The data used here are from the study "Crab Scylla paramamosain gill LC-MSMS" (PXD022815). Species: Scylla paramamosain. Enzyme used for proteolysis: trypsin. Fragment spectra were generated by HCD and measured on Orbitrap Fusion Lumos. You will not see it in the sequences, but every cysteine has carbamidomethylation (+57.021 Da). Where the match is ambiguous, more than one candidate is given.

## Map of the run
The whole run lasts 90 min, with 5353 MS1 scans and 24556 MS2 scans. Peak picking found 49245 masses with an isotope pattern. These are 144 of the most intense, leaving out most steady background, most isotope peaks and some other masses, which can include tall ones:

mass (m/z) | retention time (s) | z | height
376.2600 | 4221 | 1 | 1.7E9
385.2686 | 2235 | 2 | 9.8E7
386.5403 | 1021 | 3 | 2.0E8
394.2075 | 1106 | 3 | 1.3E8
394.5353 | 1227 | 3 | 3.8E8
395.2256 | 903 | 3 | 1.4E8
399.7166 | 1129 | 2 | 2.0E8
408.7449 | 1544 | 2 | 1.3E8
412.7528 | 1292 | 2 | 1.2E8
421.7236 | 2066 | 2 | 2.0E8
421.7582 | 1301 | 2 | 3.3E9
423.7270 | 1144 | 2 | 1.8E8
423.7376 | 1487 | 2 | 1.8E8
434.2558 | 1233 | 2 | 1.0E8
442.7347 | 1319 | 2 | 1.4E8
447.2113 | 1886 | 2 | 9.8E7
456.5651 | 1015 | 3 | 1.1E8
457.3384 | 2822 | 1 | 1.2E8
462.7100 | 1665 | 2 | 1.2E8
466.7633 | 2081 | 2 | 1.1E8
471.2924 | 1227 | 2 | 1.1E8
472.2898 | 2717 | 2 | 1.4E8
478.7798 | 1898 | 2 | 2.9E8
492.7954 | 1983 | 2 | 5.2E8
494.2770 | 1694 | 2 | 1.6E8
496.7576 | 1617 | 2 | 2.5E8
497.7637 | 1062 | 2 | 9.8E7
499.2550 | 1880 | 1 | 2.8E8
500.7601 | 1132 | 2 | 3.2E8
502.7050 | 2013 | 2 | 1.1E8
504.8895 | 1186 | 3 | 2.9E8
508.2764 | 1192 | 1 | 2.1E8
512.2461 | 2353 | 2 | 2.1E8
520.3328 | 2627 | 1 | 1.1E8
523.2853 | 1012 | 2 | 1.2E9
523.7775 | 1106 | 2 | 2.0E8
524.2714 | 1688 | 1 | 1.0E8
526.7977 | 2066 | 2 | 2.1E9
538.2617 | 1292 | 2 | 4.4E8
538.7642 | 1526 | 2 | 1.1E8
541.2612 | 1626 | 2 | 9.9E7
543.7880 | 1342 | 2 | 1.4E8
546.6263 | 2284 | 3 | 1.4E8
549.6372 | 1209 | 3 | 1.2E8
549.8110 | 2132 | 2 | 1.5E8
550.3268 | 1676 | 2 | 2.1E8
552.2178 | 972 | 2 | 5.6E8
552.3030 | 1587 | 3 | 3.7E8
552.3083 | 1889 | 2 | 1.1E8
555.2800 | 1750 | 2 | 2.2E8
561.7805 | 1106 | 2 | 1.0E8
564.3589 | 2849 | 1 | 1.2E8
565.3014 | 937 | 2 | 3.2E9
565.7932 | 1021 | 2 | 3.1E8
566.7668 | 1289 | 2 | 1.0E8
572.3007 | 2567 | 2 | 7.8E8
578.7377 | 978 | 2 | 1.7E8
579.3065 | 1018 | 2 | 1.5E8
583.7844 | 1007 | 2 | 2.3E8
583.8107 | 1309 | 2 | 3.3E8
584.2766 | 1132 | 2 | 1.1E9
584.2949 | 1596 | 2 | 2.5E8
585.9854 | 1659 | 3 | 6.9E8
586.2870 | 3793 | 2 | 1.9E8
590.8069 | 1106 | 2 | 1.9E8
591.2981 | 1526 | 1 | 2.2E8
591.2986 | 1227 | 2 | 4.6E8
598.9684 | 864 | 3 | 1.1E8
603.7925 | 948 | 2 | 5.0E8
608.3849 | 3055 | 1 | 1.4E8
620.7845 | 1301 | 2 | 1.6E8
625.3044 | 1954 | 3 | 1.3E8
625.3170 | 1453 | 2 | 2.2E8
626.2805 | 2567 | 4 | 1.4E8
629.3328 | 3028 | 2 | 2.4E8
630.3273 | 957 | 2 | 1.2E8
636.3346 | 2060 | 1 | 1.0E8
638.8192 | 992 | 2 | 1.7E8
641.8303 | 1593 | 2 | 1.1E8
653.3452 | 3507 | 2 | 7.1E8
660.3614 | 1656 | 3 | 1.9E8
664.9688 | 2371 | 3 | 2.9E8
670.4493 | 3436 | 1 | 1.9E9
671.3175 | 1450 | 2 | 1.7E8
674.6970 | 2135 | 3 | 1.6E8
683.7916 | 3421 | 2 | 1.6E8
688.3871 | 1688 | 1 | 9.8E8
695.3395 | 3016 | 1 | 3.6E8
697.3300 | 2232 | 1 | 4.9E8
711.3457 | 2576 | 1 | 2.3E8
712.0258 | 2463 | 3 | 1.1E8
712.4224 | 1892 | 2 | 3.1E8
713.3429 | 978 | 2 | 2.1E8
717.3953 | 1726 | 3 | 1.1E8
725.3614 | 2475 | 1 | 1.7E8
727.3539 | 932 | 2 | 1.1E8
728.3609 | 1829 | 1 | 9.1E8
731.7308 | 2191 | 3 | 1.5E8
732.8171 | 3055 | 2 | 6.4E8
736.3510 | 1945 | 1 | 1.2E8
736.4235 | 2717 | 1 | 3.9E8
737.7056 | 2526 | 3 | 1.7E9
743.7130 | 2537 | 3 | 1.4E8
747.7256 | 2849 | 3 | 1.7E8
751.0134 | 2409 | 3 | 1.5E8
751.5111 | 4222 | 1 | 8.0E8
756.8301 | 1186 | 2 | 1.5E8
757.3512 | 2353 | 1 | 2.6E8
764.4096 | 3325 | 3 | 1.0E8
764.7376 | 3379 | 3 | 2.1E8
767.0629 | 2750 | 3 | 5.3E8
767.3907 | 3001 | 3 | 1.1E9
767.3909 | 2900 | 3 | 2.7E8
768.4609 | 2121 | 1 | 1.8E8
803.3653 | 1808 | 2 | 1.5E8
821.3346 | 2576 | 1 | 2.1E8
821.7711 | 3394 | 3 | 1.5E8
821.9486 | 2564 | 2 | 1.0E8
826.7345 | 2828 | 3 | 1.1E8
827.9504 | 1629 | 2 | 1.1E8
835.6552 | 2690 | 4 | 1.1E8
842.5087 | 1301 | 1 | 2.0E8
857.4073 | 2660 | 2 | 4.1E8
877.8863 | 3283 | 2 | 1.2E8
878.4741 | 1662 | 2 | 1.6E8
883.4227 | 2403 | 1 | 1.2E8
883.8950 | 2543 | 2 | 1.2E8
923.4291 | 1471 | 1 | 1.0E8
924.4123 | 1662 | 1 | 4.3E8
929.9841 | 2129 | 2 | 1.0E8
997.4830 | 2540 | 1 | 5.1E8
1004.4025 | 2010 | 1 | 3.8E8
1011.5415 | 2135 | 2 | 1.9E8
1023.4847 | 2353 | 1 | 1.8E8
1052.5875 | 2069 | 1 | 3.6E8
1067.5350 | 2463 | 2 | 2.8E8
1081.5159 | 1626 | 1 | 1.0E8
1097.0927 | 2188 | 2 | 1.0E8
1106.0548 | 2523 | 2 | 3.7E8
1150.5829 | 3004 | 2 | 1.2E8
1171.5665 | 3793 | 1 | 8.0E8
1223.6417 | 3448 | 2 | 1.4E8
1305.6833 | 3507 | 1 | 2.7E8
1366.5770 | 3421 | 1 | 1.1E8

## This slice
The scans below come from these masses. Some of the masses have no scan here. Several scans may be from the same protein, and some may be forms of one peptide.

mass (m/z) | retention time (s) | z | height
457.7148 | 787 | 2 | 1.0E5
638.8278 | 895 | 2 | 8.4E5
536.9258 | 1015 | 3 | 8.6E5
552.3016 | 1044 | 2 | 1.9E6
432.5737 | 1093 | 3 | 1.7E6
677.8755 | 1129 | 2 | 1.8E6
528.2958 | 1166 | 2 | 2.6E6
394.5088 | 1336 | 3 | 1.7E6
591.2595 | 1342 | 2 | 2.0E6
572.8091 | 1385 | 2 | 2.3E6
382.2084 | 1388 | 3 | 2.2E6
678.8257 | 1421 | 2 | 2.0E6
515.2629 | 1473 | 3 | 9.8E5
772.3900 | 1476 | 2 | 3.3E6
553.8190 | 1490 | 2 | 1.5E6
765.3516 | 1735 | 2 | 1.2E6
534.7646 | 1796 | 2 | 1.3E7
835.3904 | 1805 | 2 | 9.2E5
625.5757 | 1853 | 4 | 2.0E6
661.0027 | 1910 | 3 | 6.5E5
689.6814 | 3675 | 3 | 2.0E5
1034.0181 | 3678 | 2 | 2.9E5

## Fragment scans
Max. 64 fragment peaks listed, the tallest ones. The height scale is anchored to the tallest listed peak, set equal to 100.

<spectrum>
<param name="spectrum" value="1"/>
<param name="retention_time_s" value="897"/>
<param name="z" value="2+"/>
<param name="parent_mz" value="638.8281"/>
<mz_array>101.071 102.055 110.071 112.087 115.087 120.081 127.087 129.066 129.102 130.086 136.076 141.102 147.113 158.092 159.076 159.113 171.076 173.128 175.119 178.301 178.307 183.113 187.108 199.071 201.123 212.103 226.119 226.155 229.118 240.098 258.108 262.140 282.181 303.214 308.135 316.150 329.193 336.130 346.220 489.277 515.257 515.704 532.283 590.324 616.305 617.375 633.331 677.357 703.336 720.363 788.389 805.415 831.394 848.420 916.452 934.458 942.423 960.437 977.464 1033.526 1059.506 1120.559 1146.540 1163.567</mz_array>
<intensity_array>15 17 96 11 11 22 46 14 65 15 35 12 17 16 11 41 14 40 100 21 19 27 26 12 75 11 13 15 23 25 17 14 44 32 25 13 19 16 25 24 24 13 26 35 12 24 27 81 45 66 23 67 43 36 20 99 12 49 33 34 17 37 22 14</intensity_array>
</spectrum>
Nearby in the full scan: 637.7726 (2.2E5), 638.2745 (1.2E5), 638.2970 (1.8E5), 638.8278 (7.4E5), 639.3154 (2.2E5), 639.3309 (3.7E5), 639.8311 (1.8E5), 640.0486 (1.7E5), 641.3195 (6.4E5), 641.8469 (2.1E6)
Proposed sequence: ISVEQSTGEK[Carbamyl]R, good, 90%
Source protein: RRM domain-containing protein (O3P69_016372, A0AAW0TDX0)
Explained peaks: 101.071 [immonium Q], 102.055 [immonium E], 112.087 [immonium R-NH3], 158.092 [y1-NH3], 173.128 [a2], 175.119 [y1], 183.113 [b2-H2O], 201.123 [b2], 282.181 [b3-H2O], 316.150 [SVE internal], 329.193 [y2-NH3], 346.220 [y2], 515.257 [y4-NH3], 532.283 [y4], 616.305 [y5-NH3], 633.331 [y5], 703.336 [y6-NH3], 720.363 [y6], 831.394 [y7-NH3], 848.420 [y7], 960.437 [y8-NH3], 977.464 [y8], 1059.506 [y9-NH3], 1146.540 [y10-NH3], 1163.567 [y10]

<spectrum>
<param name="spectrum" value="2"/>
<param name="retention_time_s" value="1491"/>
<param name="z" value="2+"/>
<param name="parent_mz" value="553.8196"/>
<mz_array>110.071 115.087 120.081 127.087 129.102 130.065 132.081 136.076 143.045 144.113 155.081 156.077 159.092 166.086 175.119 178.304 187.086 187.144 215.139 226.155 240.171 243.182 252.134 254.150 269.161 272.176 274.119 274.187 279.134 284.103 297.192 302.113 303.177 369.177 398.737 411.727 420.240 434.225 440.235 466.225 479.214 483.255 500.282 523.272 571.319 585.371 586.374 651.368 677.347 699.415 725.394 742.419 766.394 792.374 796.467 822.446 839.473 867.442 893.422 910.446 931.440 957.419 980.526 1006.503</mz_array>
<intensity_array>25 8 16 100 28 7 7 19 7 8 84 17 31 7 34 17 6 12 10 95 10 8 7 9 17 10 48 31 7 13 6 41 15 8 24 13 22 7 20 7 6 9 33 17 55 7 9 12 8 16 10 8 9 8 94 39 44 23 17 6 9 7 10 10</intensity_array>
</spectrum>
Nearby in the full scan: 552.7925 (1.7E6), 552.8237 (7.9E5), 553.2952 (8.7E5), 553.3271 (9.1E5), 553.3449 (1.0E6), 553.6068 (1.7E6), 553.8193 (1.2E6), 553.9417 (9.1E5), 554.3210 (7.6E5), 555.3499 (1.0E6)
Proposed sequence: GPIPK[Carbamyl]APEVR, good, 90%
Source protein: Filamin-A (O3P69_013002, A0AAW0TTV3)
Explained peaks: 127.087 [a2], 155.081 [b2], 175.119 [y1], 240.171 [a3], 274.187 [y2], 411.727 [y7-NH3²⁺], 420.240 [y7²⁺], 483.255 [y4-NH3], 500.282 [y4], 571.319 [y5], 725.394 [y6-NH3], 742.419 [y6], 822.446 [y7-NH3], 839.473 [y7]

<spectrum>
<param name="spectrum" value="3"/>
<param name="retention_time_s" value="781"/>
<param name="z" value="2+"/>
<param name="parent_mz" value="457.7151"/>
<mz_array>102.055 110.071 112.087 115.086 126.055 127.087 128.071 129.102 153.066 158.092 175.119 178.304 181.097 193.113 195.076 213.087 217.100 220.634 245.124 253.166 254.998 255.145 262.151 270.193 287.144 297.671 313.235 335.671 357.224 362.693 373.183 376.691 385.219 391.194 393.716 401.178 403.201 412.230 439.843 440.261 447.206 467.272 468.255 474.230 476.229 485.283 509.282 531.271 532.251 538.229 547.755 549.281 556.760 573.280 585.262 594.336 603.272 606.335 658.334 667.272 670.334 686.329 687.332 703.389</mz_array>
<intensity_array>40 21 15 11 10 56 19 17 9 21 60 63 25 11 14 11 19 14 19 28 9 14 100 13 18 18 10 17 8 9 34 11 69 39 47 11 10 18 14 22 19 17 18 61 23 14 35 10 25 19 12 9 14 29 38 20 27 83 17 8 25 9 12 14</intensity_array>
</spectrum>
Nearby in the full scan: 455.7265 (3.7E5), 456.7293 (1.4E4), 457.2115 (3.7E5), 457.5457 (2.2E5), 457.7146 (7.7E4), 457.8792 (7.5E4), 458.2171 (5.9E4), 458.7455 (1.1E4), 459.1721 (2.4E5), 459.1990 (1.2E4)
Proposed sequence: M[Oxidation]PPPPM[Oxidation]GR, good, 90%
Source protein: RRM domain-containing protein (O3P69_016372, A0AAW0TDX0)
Explained peaks: 112.087 [immonium R-NH3], 158.092 [y1-NH3], 175.119 [y1], 181.097 [b2-CH4SO], 217.100 [a2], 255.145 [y5-CH4SO²⁺], 287.144 [y5²⁺], 335.671 [y6²⁺], 412.230 [y4-CH4SO], 476.229 [y4], 509.282 [y5-CH4SO], 573.280 [y5], 606.335 [y6-CH4SO], 670.334 [y6], 703.389 [y7-CH4SO]

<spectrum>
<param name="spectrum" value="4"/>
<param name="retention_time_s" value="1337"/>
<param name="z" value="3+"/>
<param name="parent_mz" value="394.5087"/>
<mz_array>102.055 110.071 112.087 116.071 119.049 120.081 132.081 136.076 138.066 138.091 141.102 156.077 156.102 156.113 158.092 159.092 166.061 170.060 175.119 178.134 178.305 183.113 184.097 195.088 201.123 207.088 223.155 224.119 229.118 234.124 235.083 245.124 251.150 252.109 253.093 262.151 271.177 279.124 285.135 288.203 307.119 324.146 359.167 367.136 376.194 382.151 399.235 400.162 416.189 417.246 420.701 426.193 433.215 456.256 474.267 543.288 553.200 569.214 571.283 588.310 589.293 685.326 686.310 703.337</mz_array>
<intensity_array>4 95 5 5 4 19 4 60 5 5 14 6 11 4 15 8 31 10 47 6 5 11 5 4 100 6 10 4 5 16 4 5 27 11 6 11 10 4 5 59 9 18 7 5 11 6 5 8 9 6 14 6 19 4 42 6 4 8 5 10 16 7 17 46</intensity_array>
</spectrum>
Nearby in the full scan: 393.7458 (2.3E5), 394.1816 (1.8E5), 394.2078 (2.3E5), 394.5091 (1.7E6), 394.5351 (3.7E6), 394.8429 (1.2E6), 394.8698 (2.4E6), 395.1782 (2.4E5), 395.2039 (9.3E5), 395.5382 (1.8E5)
Proposed sequence: WHFDYGNSR, firm, 99%
Source protein: Galectin (O3P69_018574, A0AAW0T3N2)
Explained peaks: 110.071 [immonium H], 112.087 [immonium R-NH3], 120.081 [immonium F], 136.076 [immonium Y], 158.092 [y1-NH3], 159.092 [immonium W], 175.119 [y1], 245.124 [y2-NH3], 262.151 [y2], 324.146 [b2], 359.167 [y3-NH3], 376.194 [y3], 400.162 [HFD internal], 416.189 [y4-NH3], 433.215 [y4]

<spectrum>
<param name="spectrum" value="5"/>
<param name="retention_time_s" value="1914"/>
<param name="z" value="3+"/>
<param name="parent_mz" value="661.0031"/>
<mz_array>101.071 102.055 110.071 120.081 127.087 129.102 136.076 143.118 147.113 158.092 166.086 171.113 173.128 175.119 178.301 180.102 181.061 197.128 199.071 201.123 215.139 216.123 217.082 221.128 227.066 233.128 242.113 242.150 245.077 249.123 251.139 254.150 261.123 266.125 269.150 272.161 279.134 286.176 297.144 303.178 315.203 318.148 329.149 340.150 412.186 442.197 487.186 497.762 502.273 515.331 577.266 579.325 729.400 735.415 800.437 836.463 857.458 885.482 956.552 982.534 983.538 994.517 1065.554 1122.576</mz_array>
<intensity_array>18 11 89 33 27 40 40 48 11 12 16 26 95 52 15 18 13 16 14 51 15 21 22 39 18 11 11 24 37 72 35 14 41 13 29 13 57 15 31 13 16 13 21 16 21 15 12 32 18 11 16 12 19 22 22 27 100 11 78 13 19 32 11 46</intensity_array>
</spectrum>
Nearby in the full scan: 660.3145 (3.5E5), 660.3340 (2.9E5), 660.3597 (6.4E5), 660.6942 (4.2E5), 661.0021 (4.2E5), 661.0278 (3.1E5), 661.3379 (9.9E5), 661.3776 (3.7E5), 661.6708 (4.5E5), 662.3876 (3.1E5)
Proposed sequence: EDLM[Oxidation]GLAIGAHGANIQQAR, firm, 99%
Source protein: K Homology domain-containing protein (O3P69_020892, A0AAW0TQ10)
Explained peaks: 101.071 [immonium Q], 102.055 [a1], 110.071 [immonium H], 158.092 [y1-NH3], 175.119 [y1], 217.082 [a2], 227.066 [b2-H2O], 242.150 [GLA internal], 245.077 [b2], 266.125 [GAH internal], 318.148 [LM[Oxidation]G internal], 340.150 [b3-H2O], 487.186 [b4-H2O], 497.762 [y9²⁺], 502.273 [y4], 729.400 [y6], 800.437 [y7], 857.458 [y8], 994.517 [y9], 1065.554 [y10], 1122.576 [y11]

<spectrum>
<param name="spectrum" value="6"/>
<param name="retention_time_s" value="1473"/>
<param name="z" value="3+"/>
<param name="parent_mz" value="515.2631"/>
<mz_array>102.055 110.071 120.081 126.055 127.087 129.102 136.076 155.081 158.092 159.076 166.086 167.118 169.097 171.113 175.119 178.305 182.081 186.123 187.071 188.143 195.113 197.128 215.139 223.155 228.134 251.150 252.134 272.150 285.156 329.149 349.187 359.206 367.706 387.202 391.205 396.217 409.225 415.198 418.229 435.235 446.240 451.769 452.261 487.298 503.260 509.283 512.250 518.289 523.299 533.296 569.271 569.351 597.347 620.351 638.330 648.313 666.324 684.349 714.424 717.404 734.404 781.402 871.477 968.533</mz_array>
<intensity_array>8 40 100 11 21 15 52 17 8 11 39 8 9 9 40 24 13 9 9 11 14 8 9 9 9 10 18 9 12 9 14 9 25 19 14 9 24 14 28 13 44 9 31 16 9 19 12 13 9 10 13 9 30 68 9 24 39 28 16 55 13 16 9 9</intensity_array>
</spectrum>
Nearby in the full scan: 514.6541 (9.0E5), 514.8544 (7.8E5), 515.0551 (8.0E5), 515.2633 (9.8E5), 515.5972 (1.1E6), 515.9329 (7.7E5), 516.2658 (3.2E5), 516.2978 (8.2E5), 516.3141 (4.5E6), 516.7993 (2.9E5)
Proposed sequence: YGPPPPGPPPAPPM[Oxidation]R, good, 90%
Source protein: RRM domain-containing protein (O3P69_016372, A0AAW0TDX0)
Explained peaks: 136.076 [immonium Y], 158.092 [y1-NH3], 175.119 [y1], 359.206 [y7-CH4SO²⁺], 387.202 [a4], 391.205 [y7²⁺], 415.198 [b4], 452.261 [y4-CH4SO], 512.250 [b5], 523.299 [y5-CH4SO], 620.351 [y6-CH4SO], 638.330 [a7], 648.313 [b7-H2O], 666.324 [b7], 684.349 [y6], 717.404 [y7-CH4SO], 781.402 [y7], 871.477 [y9-CH4SO], 968.533 [y10-CH4SO]

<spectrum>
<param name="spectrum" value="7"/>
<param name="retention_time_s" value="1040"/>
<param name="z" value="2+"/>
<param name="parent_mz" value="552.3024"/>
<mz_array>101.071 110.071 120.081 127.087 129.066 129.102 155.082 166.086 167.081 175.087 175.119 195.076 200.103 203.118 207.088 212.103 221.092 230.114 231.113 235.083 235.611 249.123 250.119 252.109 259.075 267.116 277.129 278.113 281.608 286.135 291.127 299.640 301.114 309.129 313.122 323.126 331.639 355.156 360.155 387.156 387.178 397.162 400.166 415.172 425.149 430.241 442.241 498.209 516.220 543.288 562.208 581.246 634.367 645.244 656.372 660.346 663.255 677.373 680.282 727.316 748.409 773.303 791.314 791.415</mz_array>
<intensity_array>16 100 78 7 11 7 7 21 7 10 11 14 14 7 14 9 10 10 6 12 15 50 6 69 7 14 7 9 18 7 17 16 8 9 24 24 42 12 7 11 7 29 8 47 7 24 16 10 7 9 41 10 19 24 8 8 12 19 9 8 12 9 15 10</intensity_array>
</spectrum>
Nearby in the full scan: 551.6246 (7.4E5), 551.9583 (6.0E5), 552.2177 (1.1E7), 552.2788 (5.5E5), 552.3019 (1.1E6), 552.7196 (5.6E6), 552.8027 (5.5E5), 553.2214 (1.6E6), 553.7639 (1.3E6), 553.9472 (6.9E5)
Proposed sequence: GAALNPK[Carbamyl]YAR, tentative, 40% or another sequence or form, tentative, 60%
Source protein: Large ribosomal subunit protein eL13 (O3P69_002885, A0AAW0UMQ4), if the peptide is right
Explained peaks: 101.071 [a2], 129.066 [b2], 175.119 [y1], 200.103 [b3], 660.346 [y5-NH3], 677.373 [y5], 791.415 [y6]

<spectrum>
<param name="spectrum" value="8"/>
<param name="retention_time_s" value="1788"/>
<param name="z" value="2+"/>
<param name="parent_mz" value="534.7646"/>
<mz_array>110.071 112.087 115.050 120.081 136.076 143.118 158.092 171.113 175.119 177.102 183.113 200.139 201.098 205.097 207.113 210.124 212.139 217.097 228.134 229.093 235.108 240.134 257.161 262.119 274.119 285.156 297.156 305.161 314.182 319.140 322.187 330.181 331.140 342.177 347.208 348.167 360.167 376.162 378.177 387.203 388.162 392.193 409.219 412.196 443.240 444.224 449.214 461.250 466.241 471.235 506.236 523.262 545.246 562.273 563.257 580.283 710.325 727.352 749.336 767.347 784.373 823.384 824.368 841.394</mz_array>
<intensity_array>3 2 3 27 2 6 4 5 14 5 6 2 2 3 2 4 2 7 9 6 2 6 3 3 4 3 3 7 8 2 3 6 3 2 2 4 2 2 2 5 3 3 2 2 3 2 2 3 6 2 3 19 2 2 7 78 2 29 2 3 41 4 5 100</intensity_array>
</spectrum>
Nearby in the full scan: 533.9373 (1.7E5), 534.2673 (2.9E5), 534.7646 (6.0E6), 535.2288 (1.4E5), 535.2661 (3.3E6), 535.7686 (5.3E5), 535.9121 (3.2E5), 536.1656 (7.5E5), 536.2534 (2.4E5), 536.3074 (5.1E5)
Proposed sequence: no peptide assigned

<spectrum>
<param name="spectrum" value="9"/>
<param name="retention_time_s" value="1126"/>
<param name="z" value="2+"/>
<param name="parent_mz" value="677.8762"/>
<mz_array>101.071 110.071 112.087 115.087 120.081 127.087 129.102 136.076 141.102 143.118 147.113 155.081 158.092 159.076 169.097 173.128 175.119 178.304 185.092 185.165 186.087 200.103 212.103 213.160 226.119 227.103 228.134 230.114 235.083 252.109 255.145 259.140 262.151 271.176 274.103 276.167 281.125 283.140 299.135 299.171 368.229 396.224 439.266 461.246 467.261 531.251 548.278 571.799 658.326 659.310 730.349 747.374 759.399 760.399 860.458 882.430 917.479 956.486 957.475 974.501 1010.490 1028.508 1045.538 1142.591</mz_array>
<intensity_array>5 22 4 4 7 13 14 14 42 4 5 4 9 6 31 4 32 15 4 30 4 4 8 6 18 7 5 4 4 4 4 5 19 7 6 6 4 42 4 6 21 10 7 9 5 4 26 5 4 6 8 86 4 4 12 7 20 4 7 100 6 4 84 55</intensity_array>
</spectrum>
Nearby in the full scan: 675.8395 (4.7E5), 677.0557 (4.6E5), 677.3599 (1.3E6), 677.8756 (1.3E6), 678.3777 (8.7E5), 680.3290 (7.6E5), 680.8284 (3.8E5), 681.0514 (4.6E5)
Proposed sequence: VIPAGGIAQSGQTR, firm, 99%
Source protein: Uncharacterized protein (O3P69_006805, A0AAW0U1C5)
Explained peaks: 101.071 [immonium Q], 112.087 [immonium R-NH3], 141.102 [PA-CO internal], 158.092 [y1-NH3], 169.097 [PA internal], 175.119 [y1], 185.165 [a2], 186.087 [GQ internal], 200.103 [AQ internal], 212.103 [QT-H2O internal], 213.160 [b2], 226.119 [PAG internal], 228.134 [GGI internal], 230.114 [QT internal], 259.140 [y2-NH3], 276.167 [y2], 283.140 [PAGG internal], 299.171 [AGGI internal], 396.224 [PAGGI internal], 461.246 [y4], 467.261 [PAGGIA internal], 531.251 [y5-NH3], 548.278 [y5], 571.799 [y12²⁺], 658.326 [y6-H2O], 659.310 [y6-NH3], 730.349 [y7-NH3], 747.374 [y7], 860.458 [y8], 917.479 [y9], 956.486 [y10-H2O], 957.475 [y10-NH3], 974.501 [y10], 1028.508 [y11-NH3], 1045.538 [y11], 1142.591 [y12]

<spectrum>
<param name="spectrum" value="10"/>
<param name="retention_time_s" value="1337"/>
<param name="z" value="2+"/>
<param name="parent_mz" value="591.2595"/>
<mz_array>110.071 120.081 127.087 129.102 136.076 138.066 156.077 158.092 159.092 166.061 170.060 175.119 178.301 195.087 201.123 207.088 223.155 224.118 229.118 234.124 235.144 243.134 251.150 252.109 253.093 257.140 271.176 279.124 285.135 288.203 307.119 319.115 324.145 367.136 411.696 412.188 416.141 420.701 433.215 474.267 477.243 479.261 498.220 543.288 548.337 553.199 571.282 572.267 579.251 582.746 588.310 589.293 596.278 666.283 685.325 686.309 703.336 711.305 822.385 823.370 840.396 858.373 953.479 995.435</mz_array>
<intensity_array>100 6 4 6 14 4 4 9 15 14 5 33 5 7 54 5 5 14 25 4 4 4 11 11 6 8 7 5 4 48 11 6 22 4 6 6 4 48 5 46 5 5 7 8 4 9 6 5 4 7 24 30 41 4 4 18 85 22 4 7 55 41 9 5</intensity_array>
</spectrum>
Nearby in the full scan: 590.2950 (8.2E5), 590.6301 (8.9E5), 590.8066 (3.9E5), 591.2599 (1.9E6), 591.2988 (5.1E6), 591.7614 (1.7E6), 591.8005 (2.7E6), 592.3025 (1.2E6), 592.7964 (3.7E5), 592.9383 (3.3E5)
Same neutral mass as scan 4, at another charge and at about the same time. The peaks in common include scan 4's b2, y1 and y4.
Proposed sequence: WHFDYGNSR, firm, 99%
Source protein: Galectin (O3P69_018574, A0AAW0T3N2)
Explained peaks: 110.071 [immonium H], 120.081 [immonium F], 136.076 [immonium Y], 158.092 [y1-NH3], 159.092 [immonium W], 175.119 [y1], 324.145 [b2], 433.215 [y4], 498.220 [y8²⁺], 579.251 [y5-NH3], 582.746 [prec-NH3²⁺], 596.278 [y5], 711.305 [y6], 858.373 [y7], 995.435 [y8]

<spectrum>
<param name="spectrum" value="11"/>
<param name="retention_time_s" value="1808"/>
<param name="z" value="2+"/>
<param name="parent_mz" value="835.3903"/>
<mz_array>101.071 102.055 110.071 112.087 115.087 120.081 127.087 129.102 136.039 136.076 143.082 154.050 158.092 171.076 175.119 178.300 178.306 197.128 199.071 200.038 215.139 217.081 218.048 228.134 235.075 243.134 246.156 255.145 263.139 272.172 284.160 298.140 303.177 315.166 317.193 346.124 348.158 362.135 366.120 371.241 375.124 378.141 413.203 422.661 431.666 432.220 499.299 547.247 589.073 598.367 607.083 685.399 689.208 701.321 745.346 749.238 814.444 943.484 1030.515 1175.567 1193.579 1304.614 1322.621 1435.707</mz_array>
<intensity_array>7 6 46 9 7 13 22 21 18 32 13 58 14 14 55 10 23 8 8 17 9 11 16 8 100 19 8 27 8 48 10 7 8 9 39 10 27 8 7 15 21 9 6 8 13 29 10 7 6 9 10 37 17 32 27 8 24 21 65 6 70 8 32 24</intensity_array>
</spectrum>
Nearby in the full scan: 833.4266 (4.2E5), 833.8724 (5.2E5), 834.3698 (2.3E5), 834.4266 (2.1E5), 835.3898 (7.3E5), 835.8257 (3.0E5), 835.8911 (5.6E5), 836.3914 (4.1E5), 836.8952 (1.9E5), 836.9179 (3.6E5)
Proposed sequence: SM[Oxidation]LEYSEESVQVPR, firm, 99%
Source protein: K Homology domain-containing protein (O3P69_020892, A0AAW0TQ10)
Explained peaks: 101.071 [immonium Q], 102.055 [immonium E], 112.087 [immonium R-NH3], 136.076 [immonium Y], 158.092 [y1-NH3], 171.076 [b2-CH4SO], 175.119 [y1], 197.128 [VP internal], 199.071 [SE-H2O internal], 215.139 [LE-CO internal], 217.081 [SE internal], 228.134 [VQ internal], 235.075 [b2], 243.134 [LE internal], 255.145 [y2-NH3], 272.172 [y2], 284.160 [b3-CH4SO], 315.166 [SVQ internal], 346.124 [SEE internal], 348.158 [b3], 371.241 [y3], 413.203 [b4-CH4SO], 499.299 [y4], 598.367 [y5], 685.399 [y6], 814.444 [y7], 943.484 [y8], 1030.515 [y9], 1175.567 [y10-H2O], 1193.579 [y10], 1304.614 [y11-H2O], 1322.621 [y11], 1435.707 [y12]

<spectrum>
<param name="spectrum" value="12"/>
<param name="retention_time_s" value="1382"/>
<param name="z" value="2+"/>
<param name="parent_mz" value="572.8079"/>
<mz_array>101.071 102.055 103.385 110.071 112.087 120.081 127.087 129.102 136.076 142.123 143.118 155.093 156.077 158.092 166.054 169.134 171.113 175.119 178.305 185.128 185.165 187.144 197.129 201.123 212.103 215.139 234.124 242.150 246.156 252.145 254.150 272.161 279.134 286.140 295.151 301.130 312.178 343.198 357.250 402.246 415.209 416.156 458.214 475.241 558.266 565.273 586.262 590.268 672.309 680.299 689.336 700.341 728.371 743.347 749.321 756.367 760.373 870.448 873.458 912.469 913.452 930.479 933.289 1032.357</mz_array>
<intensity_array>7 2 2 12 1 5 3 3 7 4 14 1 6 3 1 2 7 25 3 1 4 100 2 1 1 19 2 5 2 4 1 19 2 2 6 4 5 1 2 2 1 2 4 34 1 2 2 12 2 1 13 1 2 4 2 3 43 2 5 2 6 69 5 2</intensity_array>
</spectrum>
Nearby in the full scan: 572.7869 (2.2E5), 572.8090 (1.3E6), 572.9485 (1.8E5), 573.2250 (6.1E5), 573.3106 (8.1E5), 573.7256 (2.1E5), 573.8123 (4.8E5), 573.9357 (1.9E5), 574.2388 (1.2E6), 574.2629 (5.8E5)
Proposed sequence: TIGIAVDYHR, firm, 99%
Source protein: Large ribosomal subunit protein eL13 (O3P69_002885, A0AAW0UMQ4)
Explained peaks: 110.071 [immonium H], 112.087 [immonium R-NH3], 136.076 [immonium Y], 143.118 [IG-CO internal], 158.092 [y1-NH3], 171.113 [IG internal], 175.119 [y1], 185.128 [IA internal], 187.144 [a2], 197.129 [b2-H2O], 215.139 [b2], 242.150 [GIA internal], 254.150 [b3-H2O], 272.161 [b3], 286.140 [AVD internal], 295.151 [y2-NH3], 301.130 [YH internal], 312.178 [y2], 416.156 [DYH internal], 458.214 [y3-NH3], 475.241 [y3], 590.268 [y4], 672.309 [y5-NH3], 689.336 [y5], 743.347 [y6-NH3], 760.373 [y6], 873.458 [y7], 912.469 [y8-H2O], 913.452 [y8-NH3], 930.479 [y8]

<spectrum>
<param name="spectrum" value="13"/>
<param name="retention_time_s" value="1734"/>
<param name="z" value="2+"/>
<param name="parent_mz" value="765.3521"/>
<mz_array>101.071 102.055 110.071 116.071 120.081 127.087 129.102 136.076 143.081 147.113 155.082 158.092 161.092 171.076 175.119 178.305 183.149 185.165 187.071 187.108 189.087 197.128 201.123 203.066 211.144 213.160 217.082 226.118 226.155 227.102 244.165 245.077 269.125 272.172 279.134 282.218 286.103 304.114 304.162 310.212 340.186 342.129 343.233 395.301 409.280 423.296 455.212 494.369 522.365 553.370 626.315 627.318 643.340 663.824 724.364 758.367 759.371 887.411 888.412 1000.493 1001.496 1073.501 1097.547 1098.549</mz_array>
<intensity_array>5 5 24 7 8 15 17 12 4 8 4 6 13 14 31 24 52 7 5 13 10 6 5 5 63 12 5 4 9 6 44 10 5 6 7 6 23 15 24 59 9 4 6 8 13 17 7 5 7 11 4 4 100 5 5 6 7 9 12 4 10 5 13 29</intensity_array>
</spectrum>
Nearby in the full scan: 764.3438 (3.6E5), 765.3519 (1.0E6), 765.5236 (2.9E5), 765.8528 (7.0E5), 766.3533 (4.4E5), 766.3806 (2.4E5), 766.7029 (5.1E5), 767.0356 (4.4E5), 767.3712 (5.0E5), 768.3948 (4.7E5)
Proposed sequence: TSDEPIEDPIEER, firm, 99%
Source protein: Moesin/ezrin/radixin homolog 1 (O3P69_005045, A0AAW0U9Q2)
Explained peaks: 102.055 [immonium E], 158.092 [y1-NH3], 161.092 [a2], 171.076 [b2-H2O], 175.119 [y1], 189.087 [b2], 286.103 [b3-H2O], 304.114 [b3], 304.162 [y2], 340.186 [EPI internal], 342.129 [DEP internal], 455.212 [DEPI internal], 626.315 [y5-NH3], 643.340 [y5], 758.367 [y6], 887.411 [y7], 1000.493 [y8], 1097.547 [y9]

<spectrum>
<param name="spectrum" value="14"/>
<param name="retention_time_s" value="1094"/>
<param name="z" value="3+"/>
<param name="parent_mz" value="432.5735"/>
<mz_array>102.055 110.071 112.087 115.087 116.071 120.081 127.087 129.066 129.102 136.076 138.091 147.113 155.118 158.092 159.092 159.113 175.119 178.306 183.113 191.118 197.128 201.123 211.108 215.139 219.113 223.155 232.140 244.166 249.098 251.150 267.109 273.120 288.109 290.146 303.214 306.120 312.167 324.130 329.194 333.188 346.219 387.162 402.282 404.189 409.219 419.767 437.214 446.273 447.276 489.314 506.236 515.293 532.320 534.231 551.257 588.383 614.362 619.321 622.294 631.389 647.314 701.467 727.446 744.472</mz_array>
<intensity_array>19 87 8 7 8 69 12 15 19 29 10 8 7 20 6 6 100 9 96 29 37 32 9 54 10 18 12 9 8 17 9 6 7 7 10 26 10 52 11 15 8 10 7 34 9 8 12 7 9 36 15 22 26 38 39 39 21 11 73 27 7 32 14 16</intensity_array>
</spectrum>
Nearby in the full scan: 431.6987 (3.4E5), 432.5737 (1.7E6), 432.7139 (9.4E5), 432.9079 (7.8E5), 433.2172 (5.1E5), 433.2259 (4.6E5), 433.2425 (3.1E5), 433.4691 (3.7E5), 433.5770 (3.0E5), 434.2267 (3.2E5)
Proposed sequence: no confident match

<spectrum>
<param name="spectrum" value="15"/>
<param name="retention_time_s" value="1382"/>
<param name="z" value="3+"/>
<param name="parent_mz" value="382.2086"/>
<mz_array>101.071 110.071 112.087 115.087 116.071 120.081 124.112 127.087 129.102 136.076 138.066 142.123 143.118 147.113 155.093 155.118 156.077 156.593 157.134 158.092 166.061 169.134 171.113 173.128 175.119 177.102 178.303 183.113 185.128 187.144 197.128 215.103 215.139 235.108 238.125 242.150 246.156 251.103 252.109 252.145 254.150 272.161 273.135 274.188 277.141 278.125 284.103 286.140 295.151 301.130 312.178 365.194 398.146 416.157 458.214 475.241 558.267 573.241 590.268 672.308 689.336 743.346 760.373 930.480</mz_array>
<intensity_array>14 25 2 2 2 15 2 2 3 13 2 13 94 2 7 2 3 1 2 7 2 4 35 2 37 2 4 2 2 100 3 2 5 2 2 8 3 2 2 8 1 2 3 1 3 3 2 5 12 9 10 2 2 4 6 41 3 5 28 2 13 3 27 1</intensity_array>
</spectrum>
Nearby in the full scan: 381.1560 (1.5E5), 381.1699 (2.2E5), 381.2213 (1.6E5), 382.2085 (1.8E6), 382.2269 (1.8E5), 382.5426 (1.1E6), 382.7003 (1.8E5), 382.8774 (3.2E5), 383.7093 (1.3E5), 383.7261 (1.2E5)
The same neutral mass as scan 12, in a different charge state and at about the same time. Recurring here: scan 12's b3, y1, y2, y3, y4, y5, y6 and y8.
Proposed sequence: TIGIAVDYHR, firm, 99%
Source protein: Large ribosomal subunit protein eL13 (O3P69_002885, A0AAW0UMQ4)
Explained peaks: 110.071 [immonium H], 112.087 [immonium R-NH3], 136.076 [immonium Y], 143.118 [IG-CO internal], 156.593 [y2²⁺], 157.134 [IA-CO internal], 158.092 [y1-NH3], 171.113 [IG internal], 175.119 [y1], 185.128 [IA internal], 187.144 [a2], 197.128 [b2-H2O], 215.103 [VD internal], 215.139 [b2], 238.125 [y3²⁺], 242.150 [GIA internal], 254.150 [b3-H2O], 272.161 [b3], 273.135 [YH-CO internal], 286.140 [AVD internal], 295.151 [y2-NH3], 301.130 [YH internal], 312.178 [y2], 416.157 [DYH internal], 458.214 [y3-NH3], 475.241 [y3], 573.241 [y4-NH3], 590.268 [y4], 672.308 [y5-NH3], 689.336 [y5], 743.346 [y6-NH3], 760.373 [y6], 930.480 [y8]

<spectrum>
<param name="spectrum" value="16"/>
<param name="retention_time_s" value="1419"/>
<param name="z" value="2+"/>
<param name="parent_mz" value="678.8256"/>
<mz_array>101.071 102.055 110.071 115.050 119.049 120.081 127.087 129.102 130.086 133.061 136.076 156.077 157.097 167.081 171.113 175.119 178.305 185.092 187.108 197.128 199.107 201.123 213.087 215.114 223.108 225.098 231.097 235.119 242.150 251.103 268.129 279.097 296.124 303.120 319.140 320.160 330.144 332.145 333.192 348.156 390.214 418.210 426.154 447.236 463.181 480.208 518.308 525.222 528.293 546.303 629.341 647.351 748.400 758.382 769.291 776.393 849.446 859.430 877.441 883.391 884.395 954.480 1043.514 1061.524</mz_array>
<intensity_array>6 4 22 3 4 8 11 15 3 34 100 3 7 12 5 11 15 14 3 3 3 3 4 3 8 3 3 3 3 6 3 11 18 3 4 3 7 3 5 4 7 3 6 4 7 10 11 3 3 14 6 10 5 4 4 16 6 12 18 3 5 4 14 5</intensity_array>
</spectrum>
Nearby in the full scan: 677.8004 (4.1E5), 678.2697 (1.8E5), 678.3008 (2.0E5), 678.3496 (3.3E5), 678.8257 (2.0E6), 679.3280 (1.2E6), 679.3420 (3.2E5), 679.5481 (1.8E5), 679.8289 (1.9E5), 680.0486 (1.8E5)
Proposed sequence: KGFGGVTETPSYN, firm, 99%
Source protein: Uncharacterized protein (O3P69_006805, A0AAW0U1C5)
Explained peaks: 102.055 [immonium E], 115.050 [y1-H2O], 120.081 [immonium F], 129.102 [GV-CO internal], 133.061 [y1], 136.076 [immonium Y], 157.097 [GV internal], 167.081 [PS-H2O internal], 171.113 [TP-CO internal], 185.092 [PS internal], 199.107 [TP internal], 201.123 [VT internal], 213.087 [TE-H2O internal], 223.108 [SY-CO internal], 231.097 [TE internal], 251.103 [SY internal], 279.097 [y2-NH3], 296.124 [y2], 319.140 [GFGG internal], 330.144 [PSY-H2O internal], 332.145 [TET internal], 333.192 [b3], 348.156 [PSY internal], 390.214 [b4], 447.236 [b5], 463.181 [y4-NH3], 480.208 [y4], 518.308 [a6], 528.293 [b6-H2O], 546.303 [b6], 629.341 [b7-H2O], 647.351 [b7], 748.400 [a8], 758.382 [b8-H2O], 776.393 [b8], 849.446 [a9], 859.430 [b9-H2O], 877.441 [b9], 1043.514 [b11-H2O], 1061.524 [b11]

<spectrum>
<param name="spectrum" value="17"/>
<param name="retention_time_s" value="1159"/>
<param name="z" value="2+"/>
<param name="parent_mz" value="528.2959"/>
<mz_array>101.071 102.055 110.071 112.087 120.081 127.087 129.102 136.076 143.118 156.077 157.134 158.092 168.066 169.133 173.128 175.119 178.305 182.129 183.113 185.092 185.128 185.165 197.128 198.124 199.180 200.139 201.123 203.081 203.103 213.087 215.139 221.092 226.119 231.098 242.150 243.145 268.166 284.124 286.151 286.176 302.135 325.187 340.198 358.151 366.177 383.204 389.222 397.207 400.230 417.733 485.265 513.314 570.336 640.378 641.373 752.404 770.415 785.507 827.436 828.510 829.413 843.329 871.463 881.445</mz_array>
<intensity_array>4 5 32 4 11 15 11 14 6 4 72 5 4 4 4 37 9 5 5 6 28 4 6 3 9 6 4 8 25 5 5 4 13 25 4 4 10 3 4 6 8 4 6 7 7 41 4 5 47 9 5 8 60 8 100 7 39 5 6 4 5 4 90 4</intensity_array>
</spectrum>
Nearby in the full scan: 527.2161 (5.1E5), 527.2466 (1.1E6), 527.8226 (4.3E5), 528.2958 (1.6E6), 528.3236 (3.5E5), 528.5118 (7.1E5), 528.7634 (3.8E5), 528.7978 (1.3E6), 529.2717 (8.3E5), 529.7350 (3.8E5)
Proposed sequence: AITEAGLPQR, firm, 99%
Source protein: Sulfatase N-terminal domain-containing protein (O3P69_014542, A0AAW0TBV3)
Explained peaks: 101.071 [immonium Q], 102.055 [immonium E], 112.087 [immonium R-NH3], 157.134 [a2], 158.092 [y1-NH3], 175.119 [y1], 185.128 [b2], 197.128 [IT-H2O internal], 198.124 [PQ-CO internal], 203.103 [TE-CO internal], 213.087 [TE-H2O internal], 215.139 [IT internal], 226.119 [PQ internal], 231.098 [TE internal], 242.150 [AGL internal], 268.166 [b3-H2O], 284.124 [TEA-H2O internal], 286.151 [y2-NH3], 286.176 [b3], 302.135 [TEA internal], 383.204 [y3-NH3], 397.207 [b4-H2O], 400.230 [y3], 513.314 [y4], 570.336 [y5], 641.373 [y6], 752.404 [y7-H2O], 770.415 [y7], 871.463 [y8]

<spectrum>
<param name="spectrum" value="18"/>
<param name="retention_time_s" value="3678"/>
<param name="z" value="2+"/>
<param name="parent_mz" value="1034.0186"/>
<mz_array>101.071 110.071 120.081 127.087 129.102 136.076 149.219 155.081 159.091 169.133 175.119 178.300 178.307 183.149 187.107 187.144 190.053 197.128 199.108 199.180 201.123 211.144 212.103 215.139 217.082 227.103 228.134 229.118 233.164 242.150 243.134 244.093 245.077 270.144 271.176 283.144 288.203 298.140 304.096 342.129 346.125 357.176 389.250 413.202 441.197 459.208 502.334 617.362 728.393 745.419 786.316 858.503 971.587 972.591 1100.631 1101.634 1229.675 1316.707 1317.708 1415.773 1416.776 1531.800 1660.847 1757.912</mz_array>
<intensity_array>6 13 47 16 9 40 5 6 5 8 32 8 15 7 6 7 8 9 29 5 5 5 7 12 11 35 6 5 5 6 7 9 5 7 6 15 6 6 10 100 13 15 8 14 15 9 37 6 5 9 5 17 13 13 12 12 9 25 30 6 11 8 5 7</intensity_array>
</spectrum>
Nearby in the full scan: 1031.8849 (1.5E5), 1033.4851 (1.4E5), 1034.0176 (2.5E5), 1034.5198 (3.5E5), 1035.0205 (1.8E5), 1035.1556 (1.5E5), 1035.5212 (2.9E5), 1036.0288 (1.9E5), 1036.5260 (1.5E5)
Proposed sequence: FYPEDVSEEIIQDITLR, firm, 99%
Source protein: Moesin/ezrin/radixin homolog 1 (O3P69_005045, A0AAW0U9Q2)
Explained peaks: 101.071 [immonium Q], 120.081 [immonium F], 136.076 [immonium Y], 175.119 [y1], 271.176 [y2-NH3], 283.144 [a2], 288.203 [y2], 342.129 [PED internal], 346.125 [SEE internal], 357.176 [IQD internal], 389.250 [y3], 441.197 [PEDV internal], 459.208 [SEEI internal], 502.334 [y4], 617.362 [y5], 728.393 [y6-NH3], 745.419 [y6], 858.503 [y7], 971.587 [y8], 972.591 [y8+i], 1100.631 [y9], 1101.634 [y9+i], 1229.675 [y10], 1316.707 [y11], 1317.708 [y11+i], 1415.773 [y12]

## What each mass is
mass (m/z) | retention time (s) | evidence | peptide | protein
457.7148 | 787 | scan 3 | M[Oxidation]PPPPM[Oxidation]GR | RRM domain-containing protein (A0AAW0TDX0)
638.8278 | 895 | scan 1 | ISVEQSTGEK[Carbamyl]R | RRM domain-containing protein (A0AAW0TDX0)
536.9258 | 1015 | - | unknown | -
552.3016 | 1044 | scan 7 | GAALNPK[Carbamyl]YAR (only a guess) | Large ribosomal subunit protein eL13 (A0AAW0UMQ4), if the peptide is right
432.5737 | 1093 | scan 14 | unknown | -
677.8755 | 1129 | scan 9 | VIPAGGIAQSGQTR | Uncharacterized protein (A0AAW0U1C5)
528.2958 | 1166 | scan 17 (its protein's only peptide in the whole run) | AITEAGLPQR | Sulfatase N-terminal domain-containing protein (A0AAW0TBV3) (rests on one peptide)
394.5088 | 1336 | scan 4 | WHFDYGNSR | Galectin (A0AAW0T3N2)
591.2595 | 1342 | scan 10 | WHFDYGNSR | Galectin (A0AAW0T3N2)
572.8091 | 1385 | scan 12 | TIGIAVDYHR | Large ribosomal subunit protein eL13 (A0AAW0UMQ4)
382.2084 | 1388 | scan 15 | TIGIAVDYHR | Large ribosomal subunit protein eL13 (A0AAW0UMQ4)
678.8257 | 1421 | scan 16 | KGFGGVTETPSYN | Uncharacterized protein (A0AAW0U1C5)
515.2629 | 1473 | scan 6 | YGPPPPGPPPAPPM[Oxidation]R | RRM domain-containing protein (A0AAW0TDX0)
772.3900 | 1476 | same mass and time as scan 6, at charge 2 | YGPPPPGPPPAPPM[Oxidation]R | RRM domain-containing protein (A0AAW0TDX0)
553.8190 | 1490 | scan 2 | GPIPK[Carbamyl]APEVR | Filamin-A (A0AAW0TTV3)
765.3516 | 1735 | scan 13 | TSDEPIEDPIEER | Moesin/ezrin/radixin homolog 1 (A0AAW0U9Q2)
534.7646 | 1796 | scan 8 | unknown | -
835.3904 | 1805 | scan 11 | SM[Oxidation]LEYSEESVQVPR | K Homology domain-containing protein (A0AAW0TQ10)
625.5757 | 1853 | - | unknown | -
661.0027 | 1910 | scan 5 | EDLM[Oxidation]GLAIGAHGANIQQAR | K Homology domain-containing protein (A0AAW0TQ10)
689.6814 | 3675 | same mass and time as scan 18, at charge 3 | FYPEDVSEEIIQDITLR | Moesin/ezrin/radixin homolog 1 (A0AAW0U9Q2)
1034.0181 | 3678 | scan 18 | FYPEDVSEEIIQDITLR | Moesin/ezrin/radixin homolog 1 (A0AAW0U9Q2)

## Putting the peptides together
- Scans 1, 3 and 6: 3 peptides of RRM domain-containing protein (O3P69_016372, A0AAW0TDX0). These scans cover residues 79-89, 132-146 and 194-201 of its 271 residues.
- Scans 5 and 11: 2 peptides of K Homology domain-containing protein (O3P69_020892, A0AAW0TQ10). These scans cover residues 230-248 and 280-293 of its 643 residues.
- Scans 9 and 16: 2 peptides of Uncharacterized protein (O3P69_006805, A0AAW0U1C5). These scans cover residues 200-213 and 280-292 of its 298 residues.
- Scans 13 and 18: 2 peptides of Moesin/ezrin/radixin homolog 1 (O3P69_005045, A0AAW0U9Q2). These scans cover residues 197-213 and 603-615 of its 684 residues.